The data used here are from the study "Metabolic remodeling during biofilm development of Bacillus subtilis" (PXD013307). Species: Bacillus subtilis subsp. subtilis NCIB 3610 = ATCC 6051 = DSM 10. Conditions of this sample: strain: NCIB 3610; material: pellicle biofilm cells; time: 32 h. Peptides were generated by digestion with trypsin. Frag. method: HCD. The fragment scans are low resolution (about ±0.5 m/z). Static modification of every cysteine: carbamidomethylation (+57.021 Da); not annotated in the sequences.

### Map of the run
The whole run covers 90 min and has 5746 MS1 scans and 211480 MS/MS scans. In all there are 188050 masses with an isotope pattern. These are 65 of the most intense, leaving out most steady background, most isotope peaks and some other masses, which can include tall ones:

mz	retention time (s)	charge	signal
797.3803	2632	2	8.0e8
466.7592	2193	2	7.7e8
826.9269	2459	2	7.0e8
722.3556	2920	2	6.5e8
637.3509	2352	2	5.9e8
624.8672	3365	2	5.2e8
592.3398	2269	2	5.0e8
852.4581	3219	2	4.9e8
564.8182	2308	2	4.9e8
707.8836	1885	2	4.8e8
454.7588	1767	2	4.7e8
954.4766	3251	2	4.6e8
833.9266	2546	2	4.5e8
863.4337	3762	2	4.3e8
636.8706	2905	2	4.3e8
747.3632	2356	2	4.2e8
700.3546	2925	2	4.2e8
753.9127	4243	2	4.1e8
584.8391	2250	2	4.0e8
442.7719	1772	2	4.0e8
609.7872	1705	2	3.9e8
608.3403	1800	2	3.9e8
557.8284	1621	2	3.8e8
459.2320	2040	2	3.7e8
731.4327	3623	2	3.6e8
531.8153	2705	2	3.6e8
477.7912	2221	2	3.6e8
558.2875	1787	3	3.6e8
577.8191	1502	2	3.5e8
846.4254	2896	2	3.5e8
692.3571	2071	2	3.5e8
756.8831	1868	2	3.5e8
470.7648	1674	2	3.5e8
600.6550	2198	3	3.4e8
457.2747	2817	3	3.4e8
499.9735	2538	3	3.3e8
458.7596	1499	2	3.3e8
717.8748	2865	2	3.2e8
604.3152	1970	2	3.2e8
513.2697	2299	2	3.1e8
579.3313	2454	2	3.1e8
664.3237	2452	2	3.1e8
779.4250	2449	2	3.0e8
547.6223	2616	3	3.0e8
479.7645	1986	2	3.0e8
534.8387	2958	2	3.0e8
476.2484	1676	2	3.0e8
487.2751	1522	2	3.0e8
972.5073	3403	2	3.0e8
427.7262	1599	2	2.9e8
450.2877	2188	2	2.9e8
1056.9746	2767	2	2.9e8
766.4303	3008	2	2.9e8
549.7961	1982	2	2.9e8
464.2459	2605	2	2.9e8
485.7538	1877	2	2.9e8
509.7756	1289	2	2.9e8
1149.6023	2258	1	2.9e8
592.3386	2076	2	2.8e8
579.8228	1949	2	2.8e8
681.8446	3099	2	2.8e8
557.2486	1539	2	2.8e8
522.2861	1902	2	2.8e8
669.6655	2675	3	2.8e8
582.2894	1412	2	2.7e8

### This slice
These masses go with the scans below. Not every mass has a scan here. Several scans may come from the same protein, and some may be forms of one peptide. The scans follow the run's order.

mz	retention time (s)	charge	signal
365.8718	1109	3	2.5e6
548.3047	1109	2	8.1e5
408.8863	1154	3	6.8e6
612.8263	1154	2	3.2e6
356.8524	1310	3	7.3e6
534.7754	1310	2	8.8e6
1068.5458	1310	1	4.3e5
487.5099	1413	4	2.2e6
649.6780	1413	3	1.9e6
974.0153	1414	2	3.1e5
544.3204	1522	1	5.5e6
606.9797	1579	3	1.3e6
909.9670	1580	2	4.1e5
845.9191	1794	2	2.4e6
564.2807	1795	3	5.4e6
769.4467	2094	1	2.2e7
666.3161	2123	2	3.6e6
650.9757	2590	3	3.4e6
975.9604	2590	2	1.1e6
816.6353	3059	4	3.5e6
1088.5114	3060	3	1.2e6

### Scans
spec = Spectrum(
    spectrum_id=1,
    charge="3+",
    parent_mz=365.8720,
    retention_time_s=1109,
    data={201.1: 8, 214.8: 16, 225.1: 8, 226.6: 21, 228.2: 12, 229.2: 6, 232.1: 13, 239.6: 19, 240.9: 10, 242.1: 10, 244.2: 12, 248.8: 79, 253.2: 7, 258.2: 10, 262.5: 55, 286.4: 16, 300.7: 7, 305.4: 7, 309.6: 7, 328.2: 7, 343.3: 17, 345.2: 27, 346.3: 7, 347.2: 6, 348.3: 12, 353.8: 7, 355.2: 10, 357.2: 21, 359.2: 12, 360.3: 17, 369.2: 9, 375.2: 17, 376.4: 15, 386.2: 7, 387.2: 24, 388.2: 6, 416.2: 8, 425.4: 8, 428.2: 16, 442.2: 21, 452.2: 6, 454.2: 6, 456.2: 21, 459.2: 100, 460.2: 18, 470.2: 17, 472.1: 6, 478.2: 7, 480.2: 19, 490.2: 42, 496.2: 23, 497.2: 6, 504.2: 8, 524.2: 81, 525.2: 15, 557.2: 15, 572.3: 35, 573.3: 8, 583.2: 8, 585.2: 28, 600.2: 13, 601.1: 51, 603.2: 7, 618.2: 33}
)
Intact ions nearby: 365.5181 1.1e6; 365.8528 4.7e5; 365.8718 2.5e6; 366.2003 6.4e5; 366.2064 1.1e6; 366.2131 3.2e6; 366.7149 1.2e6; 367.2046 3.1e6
Match: RETHINLGR - confident
Peak assignments: {"y4": 459.2, "b4": 524.2, "b4(2+)": 262.5, "y5": 572.3, "y3": 345.2, "b3": 387.2, "y4 iso1": 460.2, "y8(2+)": 470.2, "b4 iso1": 525.2, "y2": 232.1, "a3": 359.2, "y6(2+)": 355.2, "a2": 258.2, "b3-18": 369.2, "y5 iso1": 573.3, "y3-17": 328.2, "b3 iso1": 388.2}

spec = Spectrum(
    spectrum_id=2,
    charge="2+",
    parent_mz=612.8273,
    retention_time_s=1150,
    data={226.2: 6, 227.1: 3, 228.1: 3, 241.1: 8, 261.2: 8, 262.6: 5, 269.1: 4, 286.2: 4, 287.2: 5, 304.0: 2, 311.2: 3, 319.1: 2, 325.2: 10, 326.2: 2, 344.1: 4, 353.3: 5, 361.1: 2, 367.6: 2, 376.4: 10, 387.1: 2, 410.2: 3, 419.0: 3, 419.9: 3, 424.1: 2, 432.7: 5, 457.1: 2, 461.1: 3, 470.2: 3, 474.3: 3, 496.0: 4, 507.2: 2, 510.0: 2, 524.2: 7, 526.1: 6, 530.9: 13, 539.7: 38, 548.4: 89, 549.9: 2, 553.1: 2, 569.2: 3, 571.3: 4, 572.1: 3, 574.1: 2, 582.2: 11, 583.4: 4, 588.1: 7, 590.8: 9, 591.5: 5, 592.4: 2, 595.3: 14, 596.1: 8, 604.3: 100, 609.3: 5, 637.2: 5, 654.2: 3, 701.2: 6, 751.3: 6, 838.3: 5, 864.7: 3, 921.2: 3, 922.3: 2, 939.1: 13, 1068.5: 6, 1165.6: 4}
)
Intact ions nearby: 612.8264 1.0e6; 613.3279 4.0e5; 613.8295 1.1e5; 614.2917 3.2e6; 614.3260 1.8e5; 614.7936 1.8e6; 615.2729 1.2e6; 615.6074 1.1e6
Against scan 1, the neutral mass is about 129.05 Da heavier. Shared peaks include that scan's b3 and b4. Moved by the same mass: scan 1's y2 to 361.1 (y3 here), y3 to 474.3 (y4 here), y4 to 588.1 (y5 here), y5 to 701.2 (y6 here).
Match: RETHINLGRE - confident
Peak assignments: {"b9(2+)": 539.7, "y8": 939.1, "b6(2+)": 376.4, "b4": 524.2, "y5": 588.1, "y6": 701.2, "b6": 751.3, "y9": 1068.5, "b5": 637.2, "y7": 838.3, "y5-17": 571.3, "b2-17": 269.1, "y3-17": 344.1, "y4": 474.3, "y2": 304.0, "b3": 387.1, "y4-17": 457.1, "y3": 361.1, "b4-17": 507.2}

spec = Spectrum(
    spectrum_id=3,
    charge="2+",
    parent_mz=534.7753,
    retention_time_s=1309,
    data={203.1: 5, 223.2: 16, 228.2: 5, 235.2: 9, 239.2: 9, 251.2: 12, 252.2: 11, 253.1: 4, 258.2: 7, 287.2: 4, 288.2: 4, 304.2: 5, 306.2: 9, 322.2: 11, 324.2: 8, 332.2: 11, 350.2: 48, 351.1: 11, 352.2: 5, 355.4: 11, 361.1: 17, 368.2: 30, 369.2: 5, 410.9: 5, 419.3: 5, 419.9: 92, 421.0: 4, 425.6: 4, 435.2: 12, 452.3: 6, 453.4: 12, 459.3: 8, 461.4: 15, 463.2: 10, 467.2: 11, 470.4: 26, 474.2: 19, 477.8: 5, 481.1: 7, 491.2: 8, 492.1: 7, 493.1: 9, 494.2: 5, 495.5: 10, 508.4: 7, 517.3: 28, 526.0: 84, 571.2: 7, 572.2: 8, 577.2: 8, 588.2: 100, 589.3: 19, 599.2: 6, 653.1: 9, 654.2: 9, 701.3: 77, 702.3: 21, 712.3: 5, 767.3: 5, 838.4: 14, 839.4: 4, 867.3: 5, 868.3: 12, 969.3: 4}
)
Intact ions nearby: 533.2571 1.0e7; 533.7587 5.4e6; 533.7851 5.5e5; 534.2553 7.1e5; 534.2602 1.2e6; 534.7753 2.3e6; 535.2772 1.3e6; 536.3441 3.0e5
Relative to scan 2, the neutral mass is about 156.10 Da lighter. The peaks in common include that scan's y2, y3, y4, y5, y6 and y7. Moved by the same mass: scan 2's b4 to 368.2 (b3 here), b5 to 481.1 (b4 here).
Match: ETHINLGRE - confident
Peak assignments: {"y5": 588.2, "y7(2+)": 419.9, "prec-18(2+)": 526.0, "y6": 701.3, "b3-18": 350.2, "b3": 368.2, "y8(2+)": 470.4, "y6 iso1": 702.3, "y5 iso1": 589.3, "y4": 474.2, "y3": 361.1, "b8(2+) or y8-18(2+)": 461.4, "y7": 838.4, "b3-18 iso1": 351.1, "b4-18": 463.2, "b5-18": 577.2, "y5-17": 571.2, "b4": 481.1, "y2": 304.2, "a2": 203.1, "b3 iso1": 369.2, "y7 iso1": 839.4, "y2-17": 287.2}

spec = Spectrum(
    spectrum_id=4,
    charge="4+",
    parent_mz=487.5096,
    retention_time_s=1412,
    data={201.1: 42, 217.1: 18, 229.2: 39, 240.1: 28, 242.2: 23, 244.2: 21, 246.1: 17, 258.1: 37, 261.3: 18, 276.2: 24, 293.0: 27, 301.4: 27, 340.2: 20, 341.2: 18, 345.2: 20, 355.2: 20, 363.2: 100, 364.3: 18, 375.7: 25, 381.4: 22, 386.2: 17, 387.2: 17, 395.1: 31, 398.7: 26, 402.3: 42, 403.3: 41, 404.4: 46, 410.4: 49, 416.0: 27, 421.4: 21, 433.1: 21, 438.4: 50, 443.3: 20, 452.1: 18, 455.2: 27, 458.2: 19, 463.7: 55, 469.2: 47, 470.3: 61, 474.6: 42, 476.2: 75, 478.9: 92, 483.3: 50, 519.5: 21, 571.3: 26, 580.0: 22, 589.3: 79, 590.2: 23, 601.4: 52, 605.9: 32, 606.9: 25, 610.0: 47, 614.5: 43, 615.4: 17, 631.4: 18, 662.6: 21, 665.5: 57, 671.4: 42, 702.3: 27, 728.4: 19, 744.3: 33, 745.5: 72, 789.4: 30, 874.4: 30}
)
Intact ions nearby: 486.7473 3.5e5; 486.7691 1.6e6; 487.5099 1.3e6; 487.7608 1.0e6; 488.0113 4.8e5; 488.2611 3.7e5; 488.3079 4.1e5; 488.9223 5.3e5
Match: KKSEQQYEHSILISEK - confident
Peak assignments: {"y3": 363.2, "y5": 589.3, "y4": 476.2, "y8(2+)": 463.7, "b5": 601.4, "prec-18(4+)": 483.3, "y10(2+)": 610.0, "a2": 229.2, "y7": 789.4, "b2-17": 240.1, "y6": 702.3, "b5(2+)": 301.4, "y2": 276.2, "y5 iso1": 590.2, "b9(2+)": 580.0, "y3-18": 345.2, "y4-18": 458.2, "y3 iso1": 364.3}

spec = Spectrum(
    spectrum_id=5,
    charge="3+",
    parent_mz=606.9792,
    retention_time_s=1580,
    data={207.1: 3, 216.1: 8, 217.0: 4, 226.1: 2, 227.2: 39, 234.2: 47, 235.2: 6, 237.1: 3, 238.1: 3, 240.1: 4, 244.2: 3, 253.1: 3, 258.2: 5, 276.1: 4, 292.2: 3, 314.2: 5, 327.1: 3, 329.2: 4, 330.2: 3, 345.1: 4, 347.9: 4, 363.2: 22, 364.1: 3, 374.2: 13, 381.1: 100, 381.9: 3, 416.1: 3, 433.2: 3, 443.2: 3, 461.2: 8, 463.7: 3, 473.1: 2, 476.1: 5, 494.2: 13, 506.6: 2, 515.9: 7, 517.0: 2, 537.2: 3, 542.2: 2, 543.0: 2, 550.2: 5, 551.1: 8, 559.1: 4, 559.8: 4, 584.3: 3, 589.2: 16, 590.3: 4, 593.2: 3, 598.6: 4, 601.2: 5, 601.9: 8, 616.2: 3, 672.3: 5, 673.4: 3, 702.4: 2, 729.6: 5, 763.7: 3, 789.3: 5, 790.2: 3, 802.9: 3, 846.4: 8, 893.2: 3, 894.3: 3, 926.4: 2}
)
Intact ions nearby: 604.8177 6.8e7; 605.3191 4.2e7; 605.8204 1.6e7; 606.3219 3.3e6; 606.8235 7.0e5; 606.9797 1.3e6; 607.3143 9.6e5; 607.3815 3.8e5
Relative to scan 4, this peptide measures about 128.09 Da lighter. Shared peaks include scan 4's y2, y3, y4, y5 and y6. Moved by the same mass: that scan's b5 to 473.1 (b4 here).
Match: KSEQQYEHSILISEK - confident
Peak assignments: {"y3": 363.2, "y5": 589.2, "b2": 216.1, "y4": 476.1, "y2": 276.1, "y5 iso1": 590.3, "b7": 893.2, "y3 iso1": 364.1, "y6": 702.4, "b4": 473.1, "y8": 926.4}

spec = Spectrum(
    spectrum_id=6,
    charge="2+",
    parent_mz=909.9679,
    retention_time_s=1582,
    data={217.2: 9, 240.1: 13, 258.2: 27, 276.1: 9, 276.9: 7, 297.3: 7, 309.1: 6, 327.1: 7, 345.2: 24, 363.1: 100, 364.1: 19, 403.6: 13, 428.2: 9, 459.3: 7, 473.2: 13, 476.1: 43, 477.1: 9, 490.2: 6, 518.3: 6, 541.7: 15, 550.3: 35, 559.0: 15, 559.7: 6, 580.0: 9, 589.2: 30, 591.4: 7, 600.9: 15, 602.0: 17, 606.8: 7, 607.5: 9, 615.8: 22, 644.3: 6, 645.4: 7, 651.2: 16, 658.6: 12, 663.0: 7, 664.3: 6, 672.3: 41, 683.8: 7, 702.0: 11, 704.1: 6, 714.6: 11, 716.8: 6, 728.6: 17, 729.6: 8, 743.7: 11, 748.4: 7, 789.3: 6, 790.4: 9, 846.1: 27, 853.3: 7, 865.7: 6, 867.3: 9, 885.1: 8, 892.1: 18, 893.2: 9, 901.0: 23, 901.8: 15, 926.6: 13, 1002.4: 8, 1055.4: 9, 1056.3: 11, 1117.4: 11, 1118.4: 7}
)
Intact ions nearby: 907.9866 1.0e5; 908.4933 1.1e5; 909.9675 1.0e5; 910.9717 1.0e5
The same neutral mass as scan 5, in a different charge state and at about the same time. The peaks in common include scan 5's b4, y2, y3, y4, y5 and y8.
Match: KSEQQYEHSILISEK - confident
Peak assignments: {"y3": 363.1, "y4": 476.1, "b11(2+)": 672.3, "b9-18(2+)": 550.3, "y5": 589.2, "y14(2+)": 846.1, "b3": 345.2, "prec-18(2+)": 901.0, "b10(2+)": 615.8, "y3 iso1": 364.1, "b4": 473.2, "y8": 926.6, "b9": 1117.4, "y9": 1055.4, "y4 iso1": 477.1, "y2": 276.1, "y4-17": 459.3, "b3-18": 327.1, "b9 iso1": 1118.4, "y7": 789.3}

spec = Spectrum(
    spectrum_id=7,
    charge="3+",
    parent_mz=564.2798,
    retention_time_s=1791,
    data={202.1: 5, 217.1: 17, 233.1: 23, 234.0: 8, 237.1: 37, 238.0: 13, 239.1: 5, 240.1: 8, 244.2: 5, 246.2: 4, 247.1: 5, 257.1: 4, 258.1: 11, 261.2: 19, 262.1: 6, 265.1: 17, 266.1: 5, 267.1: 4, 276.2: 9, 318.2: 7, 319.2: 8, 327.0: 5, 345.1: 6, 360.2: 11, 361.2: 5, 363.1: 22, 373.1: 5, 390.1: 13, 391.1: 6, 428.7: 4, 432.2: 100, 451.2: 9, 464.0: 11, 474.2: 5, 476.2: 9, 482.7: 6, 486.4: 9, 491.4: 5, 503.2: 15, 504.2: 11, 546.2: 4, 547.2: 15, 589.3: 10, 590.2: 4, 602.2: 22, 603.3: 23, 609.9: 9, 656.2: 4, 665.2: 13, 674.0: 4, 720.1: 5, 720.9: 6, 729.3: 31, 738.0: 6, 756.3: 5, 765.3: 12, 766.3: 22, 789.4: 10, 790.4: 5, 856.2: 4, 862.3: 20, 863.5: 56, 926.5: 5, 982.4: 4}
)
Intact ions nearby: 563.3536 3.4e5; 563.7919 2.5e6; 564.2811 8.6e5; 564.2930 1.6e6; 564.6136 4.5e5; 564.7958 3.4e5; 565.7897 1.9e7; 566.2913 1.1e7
Relative to scan 5, this peptide measures about 128.10 Da lighter. Recurring here: scan 5's y2, y3, y4, y5 and y8. Moved by the same mass: scan 5's b7 to 765.3 (b6 here).
Match: SEQQYEHSILISEK - confident
Peak assignments: {"b4(2+)": 237.1, "y12-17(2+) or y12-18(2+)": 729.3, "y3": 363.1, "b2": 217.1, "b6": 765.3, "y8(2+)": 464.0, "y2-18": 258.1, "y5": 589.3, "y7": 789.4, "y10(2+)": 609.9, "b8-18(2+) or y12-18(3+)": 486.4, "y2": 276.2, "y4": 476.2, "y12(2+)": 738.0, "y8": 926.5, "b3-18": 327.0, "y7 iso1": 790.4, "y5 iso1": 590.2, "y11(2+)": 674.0}

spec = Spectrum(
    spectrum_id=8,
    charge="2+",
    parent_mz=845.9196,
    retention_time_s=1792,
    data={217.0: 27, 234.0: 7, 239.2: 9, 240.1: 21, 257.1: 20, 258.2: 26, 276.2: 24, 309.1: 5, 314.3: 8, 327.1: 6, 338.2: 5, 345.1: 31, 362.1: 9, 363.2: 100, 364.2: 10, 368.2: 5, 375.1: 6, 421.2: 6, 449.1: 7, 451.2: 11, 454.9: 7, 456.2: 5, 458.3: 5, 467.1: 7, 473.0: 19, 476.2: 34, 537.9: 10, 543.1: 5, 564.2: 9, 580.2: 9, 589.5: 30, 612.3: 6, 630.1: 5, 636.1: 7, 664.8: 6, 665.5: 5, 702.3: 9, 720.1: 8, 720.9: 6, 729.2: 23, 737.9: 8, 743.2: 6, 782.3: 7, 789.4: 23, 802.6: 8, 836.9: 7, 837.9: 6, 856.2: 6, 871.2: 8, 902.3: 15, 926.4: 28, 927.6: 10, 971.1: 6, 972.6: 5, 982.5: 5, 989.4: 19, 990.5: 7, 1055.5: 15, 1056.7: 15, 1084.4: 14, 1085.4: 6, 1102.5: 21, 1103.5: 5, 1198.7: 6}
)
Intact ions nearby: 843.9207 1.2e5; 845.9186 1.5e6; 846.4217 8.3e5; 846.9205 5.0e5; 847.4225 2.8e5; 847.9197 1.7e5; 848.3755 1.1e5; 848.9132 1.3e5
Same neutral mass as scan 7, at another charge and at about the same time. The peaks in common include that scan's b2, y2, y3, y4, y5, y7, y8 and y12(2+).
Match: SEQQYEHSILISEK - confident
Peak assignments: {"y3": 363.2, "y4": 476.2, "b3": 345.1, "y5": 589.5, "y8": 926.4, "b2": 217.0, "y2-18": 258.2, "y2": 276.2, "y7": 789.4, "b9": 1102.5, "b8": 989.4, "b4": 473.0, "y9": 1055.5, "b7": 902.3, "b9-18": 1084.4, "y8 iso1": 927.6, "y3 iso1": 364.2, "y6": 702.3, "y12(2+)": 737.9, "y13(2+)": 802.6, "prec-18(2+)": 836.9, "b8 iso1": 990.5, "b5": 636.1, "b3-18": 327.1, "y4-18": 458.3, "b9 iso1": 1103.5}

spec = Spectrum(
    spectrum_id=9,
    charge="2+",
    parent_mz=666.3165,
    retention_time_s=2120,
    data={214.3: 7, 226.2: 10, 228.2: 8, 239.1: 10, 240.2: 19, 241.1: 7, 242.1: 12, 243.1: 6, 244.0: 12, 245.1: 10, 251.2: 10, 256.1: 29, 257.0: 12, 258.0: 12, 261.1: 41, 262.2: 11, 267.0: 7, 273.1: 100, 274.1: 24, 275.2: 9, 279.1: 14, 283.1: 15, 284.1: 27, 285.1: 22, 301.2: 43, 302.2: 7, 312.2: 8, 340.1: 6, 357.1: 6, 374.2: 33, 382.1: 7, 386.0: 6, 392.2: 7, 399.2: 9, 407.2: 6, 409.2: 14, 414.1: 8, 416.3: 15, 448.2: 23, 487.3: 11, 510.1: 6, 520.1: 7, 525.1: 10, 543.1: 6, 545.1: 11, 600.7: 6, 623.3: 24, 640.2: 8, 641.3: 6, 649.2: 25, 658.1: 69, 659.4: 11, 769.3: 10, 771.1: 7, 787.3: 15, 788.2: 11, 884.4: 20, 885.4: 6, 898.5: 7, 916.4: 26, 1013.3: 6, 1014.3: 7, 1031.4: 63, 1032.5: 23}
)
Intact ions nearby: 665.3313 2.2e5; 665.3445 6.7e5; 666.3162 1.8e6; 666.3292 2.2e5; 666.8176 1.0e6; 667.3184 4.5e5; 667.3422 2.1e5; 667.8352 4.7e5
Match: NWDEEGNLLNK - confident
Peak assignments: {"a2": 273.1, "y9": 1031.4, "y5(2+) or b2": 301.2, "y2": 261.1, "y3": 374.2, "b2-17": 284.1, "y8": 916.4, "y9 iso1": 1032.5, "y7": 787.3, "b2-18": 283.1, "y2-17": 244.0, "b4": 545.1, "y4": 487.3, "y7-18": 769.3, "y8-18": 898.5, "y9-17": 1014.3, "y3-17": 357.1}

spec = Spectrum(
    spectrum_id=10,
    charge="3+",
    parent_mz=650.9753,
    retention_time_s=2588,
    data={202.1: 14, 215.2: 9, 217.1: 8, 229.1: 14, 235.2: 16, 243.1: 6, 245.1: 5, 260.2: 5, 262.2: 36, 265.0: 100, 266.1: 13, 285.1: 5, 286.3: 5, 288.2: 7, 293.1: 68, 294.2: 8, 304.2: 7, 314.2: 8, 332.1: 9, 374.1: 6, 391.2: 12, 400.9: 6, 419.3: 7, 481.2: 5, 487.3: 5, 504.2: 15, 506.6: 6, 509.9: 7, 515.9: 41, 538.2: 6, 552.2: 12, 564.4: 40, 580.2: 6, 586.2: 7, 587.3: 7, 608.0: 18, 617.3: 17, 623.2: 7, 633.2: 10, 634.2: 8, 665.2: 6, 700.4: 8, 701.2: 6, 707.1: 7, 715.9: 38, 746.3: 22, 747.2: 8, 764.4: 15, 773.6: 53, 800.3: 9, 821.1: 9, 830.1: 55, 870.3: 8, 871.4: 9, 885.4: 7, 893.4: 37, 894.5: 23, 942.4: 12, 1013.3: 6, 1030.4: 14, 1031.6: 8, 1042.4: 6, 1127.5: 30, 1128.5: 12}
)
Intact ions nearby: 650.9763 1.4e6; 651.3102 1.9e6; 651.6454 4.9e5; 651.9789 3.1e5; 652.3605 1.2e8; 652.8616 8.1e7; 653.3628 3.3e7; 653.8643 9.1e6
Match: YEIDTDSPHFEILESR - confident
Peak assignments: {"a2": 265.0, "b2": 293.1, "y14(2+)": 830.1, "y13(2+)": 773.6, "y8(2+)": 515.9, "y9(2+)": 564.4, "y12(2+)": 715.9, "y7": 893.4, "y2": 262.2, "y9": 1127.5, "y6": 746.3, "y10(2+)": 608.0, "y5": 617.3, "y4": 504.2, "y13-18(2+)": 764.4, "y8": 1030.4, "y3": 391.2, "y9 iso1": 1128.5, "y6 iso1": 747.2, "y8 iso1": 1031.6, "y15-18(2+)": 885.4, "y11(2+)": 665.2, "y2-17": 245.1}

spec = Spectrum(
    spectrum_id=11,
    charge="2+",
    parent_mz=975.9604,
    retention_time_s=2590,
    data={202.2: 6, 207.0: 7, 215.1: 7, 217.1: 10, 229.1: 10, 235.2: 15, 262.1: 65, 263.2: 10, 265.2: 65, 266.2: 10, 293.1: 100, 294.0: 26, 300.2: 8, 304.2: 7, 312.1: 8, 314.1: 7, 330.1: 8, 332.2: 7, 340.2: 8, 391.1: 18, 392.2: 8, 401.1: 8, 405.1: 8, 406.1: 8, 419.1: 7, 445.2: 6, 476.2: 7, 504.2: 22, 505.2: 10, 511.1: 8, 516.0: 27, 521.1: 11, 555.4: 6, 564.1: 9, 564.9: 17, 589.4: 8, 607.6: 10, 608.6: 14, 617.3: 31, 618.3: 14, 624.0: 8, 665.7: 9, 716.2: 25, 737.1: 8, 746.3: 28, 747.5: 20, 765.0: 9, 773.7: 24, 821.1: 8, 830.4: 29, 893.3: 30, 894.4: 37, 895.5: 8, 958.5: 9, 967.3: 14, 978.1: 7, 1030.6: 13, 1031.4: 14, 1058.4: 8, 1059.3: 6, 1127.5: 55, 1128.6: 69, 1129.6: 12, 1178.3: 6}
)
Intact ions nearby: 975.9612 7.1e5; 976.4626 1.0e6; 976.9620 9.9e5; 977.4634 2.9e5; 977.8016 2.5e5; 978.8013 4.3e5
The same neutral mass as scan 10, in a different charge state and at about the same time. Shared peaks include that scan's y3, y4, y5, y6, y7, y8, y9 and y14(2+).
Match: YEIDTDSPHFEILESR - confident
Peak assignments: {"b2": 293.1, "y2": 262.1, "a2": 265.2, "y9": 1127.5, "y15(2+)": 894.4, "y5": 617.3, "y7": 893.3, "y14(2+)": 830.4, "y6": 746.3, "y4": 504.2, "y3": 391.1, "y5 iso1": 618.3, "y8": 1030.6, "b4": 521.1, "b6": 737.1, "b3": 406.1, "b9": 1058.4, "y9-18(2+)": 555.4, "b9 iso1": 1059.3}

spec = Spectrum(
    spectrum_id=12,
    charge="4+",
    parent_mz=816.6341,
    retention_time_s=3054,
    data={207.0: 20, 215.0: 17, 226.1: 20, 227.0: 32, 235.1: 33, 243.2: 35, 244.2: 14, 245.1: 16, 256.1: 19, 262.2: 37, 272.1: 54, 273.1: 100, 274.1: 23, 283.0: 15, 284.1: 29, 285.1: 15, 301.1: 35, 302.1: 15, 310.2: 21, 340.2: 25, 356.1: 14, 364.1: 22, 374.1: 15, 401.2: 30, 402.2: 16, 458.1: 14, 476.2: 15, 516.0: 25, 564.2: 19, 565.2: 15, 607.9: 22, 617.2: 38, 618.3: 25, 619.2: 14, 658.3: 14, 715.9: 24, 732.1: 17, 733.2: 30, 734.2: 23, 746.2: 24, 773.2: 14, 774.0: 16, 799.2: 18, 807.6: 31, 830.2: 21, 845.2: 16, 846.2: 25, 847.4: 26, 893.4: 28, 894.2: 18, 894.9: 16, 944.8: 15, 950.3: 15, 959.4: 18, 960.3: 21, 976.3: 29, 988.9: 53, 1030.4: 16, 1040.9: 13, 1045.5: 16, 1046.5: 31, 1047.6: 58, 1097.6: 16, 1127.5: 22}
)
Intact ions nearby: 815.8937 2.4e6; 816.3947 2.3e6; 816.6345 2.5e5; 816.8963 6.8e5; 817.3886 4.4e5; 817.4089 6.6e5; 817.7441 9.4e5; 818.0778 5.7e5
Compared with scan 11, the neutral mass is about 1312.60 Da heavier. Shared peaks include that scan's y2, y5, y6, y7, y8, y9, y14(2+) and y15(2+).
Match: NWDEEGNLLNKYEIDTDSPHFEILESR - confident
Peak assignments: {"a2": 273.1, "y5": 617.2, "y2": 262.2, "b2": 301.1, "b2-17": 284.1, "y16(2+)": 976.3, "y7": 893.4, "y13(3+) or y8(2+)": 516.0, "y6": 746.2, "y12(2+)": 715.9, "y10(2+)": 607.9, "y9": 1127.5, "y14(2+)": 830.2, "y9(2+)": 564.2, "y7 iso1": 894.2, "b7": 845.2, "y8": 1030.4, "y15(2+)": 894.9, "y2-17": 245.1, "y3-17 or y6(2+)": 374.1, "y24(3+)": 950.3, "b2-18": 283.0, "y13(2+)": 773.2}

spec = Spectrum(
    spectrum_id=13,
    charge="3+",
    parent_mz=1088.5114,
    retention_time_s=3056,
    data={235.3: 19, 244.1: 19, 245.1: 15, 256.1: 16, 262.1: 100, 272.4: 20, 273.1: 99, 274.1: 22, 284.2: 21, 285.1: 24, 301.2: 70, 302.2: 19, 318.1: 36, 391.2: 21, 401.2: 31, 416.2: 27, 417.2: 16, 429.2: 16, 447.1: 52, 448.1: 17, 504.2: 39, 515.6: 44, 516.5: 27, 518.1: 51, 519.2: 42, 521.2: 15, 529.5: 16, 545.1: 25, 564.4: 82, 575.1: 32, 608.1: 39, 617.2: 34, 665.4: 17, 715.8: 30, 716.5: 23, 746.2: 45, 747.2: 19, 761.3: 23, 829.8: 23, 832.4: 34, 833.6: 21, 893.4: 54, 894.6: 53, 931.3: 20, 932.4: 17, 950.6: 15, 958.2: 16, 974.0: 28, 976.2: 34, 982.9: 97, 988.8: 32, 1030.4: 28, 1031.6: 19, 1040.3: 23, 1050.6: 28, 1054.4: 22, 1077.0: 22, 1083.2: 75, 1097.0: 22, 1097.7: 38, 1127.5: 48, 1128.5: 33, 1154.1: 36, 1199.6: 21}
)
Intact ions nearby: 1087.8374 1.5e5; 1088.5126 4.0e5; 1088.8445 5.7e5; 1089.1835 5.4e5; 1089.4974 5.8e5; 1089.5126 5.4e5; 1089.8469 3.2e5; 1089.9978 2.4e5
Same neutral mass as scan 12, at another charge and at about the same time. Shared peaks include that scan's y6, y7, y8, y9, y9(2+), y12(2+), y14(2+) and y16(2+).
Match: NWDEEGNLLNKYEIDTDSPHFEILESR - confident
Peak assignments: {"y2": 262.1, "a2": 273.1, "y9(2+)": 564.4, "b2": 301.2, "y7": 893.4, "y9": 1127.5, "y6": 746.2, "y4": 504.2, "y19(2+)": 1154.1, "y16(2+)": 976.2, "y5": 617.2, "y9 iso1": 1128.5, "y25(3+)": 988.8, "y12(2+)": 715.8, "y8": 1030.4, "y26(3+)": 1050.6, "b3": 416.2, "b4": 545.1, "y17(2+)": 1040.3, "y14(2+)": 829.8, "y18(2+)": 1097.0, "b9-17": 1054.4, "b2-17": 284.2, "y3": 391.2, "y6 iso1": 747.2, "y8 iso1": 1031.6, "y2-18": 244.1, "y11(2+)": 665.4, "b8": 958.2}

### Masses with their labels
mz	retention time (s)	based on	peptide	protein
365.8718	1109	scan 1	RETHINLGR	ywqK
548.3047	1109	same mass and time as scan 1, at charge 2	RETHINLGR	ywqK
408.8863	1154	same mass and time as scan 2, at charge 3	RETHINLGRE	ywqK
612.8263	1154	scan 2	RETHINLGRE	ywqK
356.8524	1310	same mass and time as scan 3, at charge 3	ETHINLGRE	ywqK
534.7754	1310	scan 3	ETHINLGRE	ywqK
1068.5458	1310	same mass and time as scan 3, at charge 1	ETHINLGRE	ywqK
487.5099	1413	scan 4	KKSEQQYEHSILISEK	ywqK
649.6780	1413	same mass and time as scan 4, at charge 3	KKSEQQYEHSILISEK	ywqK
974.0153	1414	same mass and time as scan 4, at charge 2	KKSEQQYEHSILISEK	ywqK
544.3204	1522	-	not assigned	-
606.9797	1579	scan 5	KSEQQYEHSILISEK	ywqK
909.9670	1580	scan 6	KSEQQYEHSILISEK	ywqK
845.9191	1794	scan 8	SEQQYEHSILISEK	ywqK
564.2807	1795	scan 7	SEQQYEHSILISEK	ywqK
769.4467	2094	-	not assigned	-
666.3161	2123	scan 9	NWDEEGNLLNK	ywqK
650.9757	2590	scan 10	YEIDTDSPHFEILESR	ywqK
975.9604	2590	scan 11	YEIDTDSPHFEILESR	ywqK
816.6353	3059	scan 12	NWDEEGNLLNKYEIDTDSPHFEILESR	ywqK
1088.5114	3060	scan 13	NWDEEGNLLNKYEIDTDSPHFEILESR	ywqK

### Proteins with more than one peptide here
- Scans 1, 2, 3, 4, 5, 6, 7, 8, 9, 10, 11, 12 and 13: 9 peptides of Immunity protein YwqK (ywqK, P96723). These scans cover residues 102-154 of its 154 residues.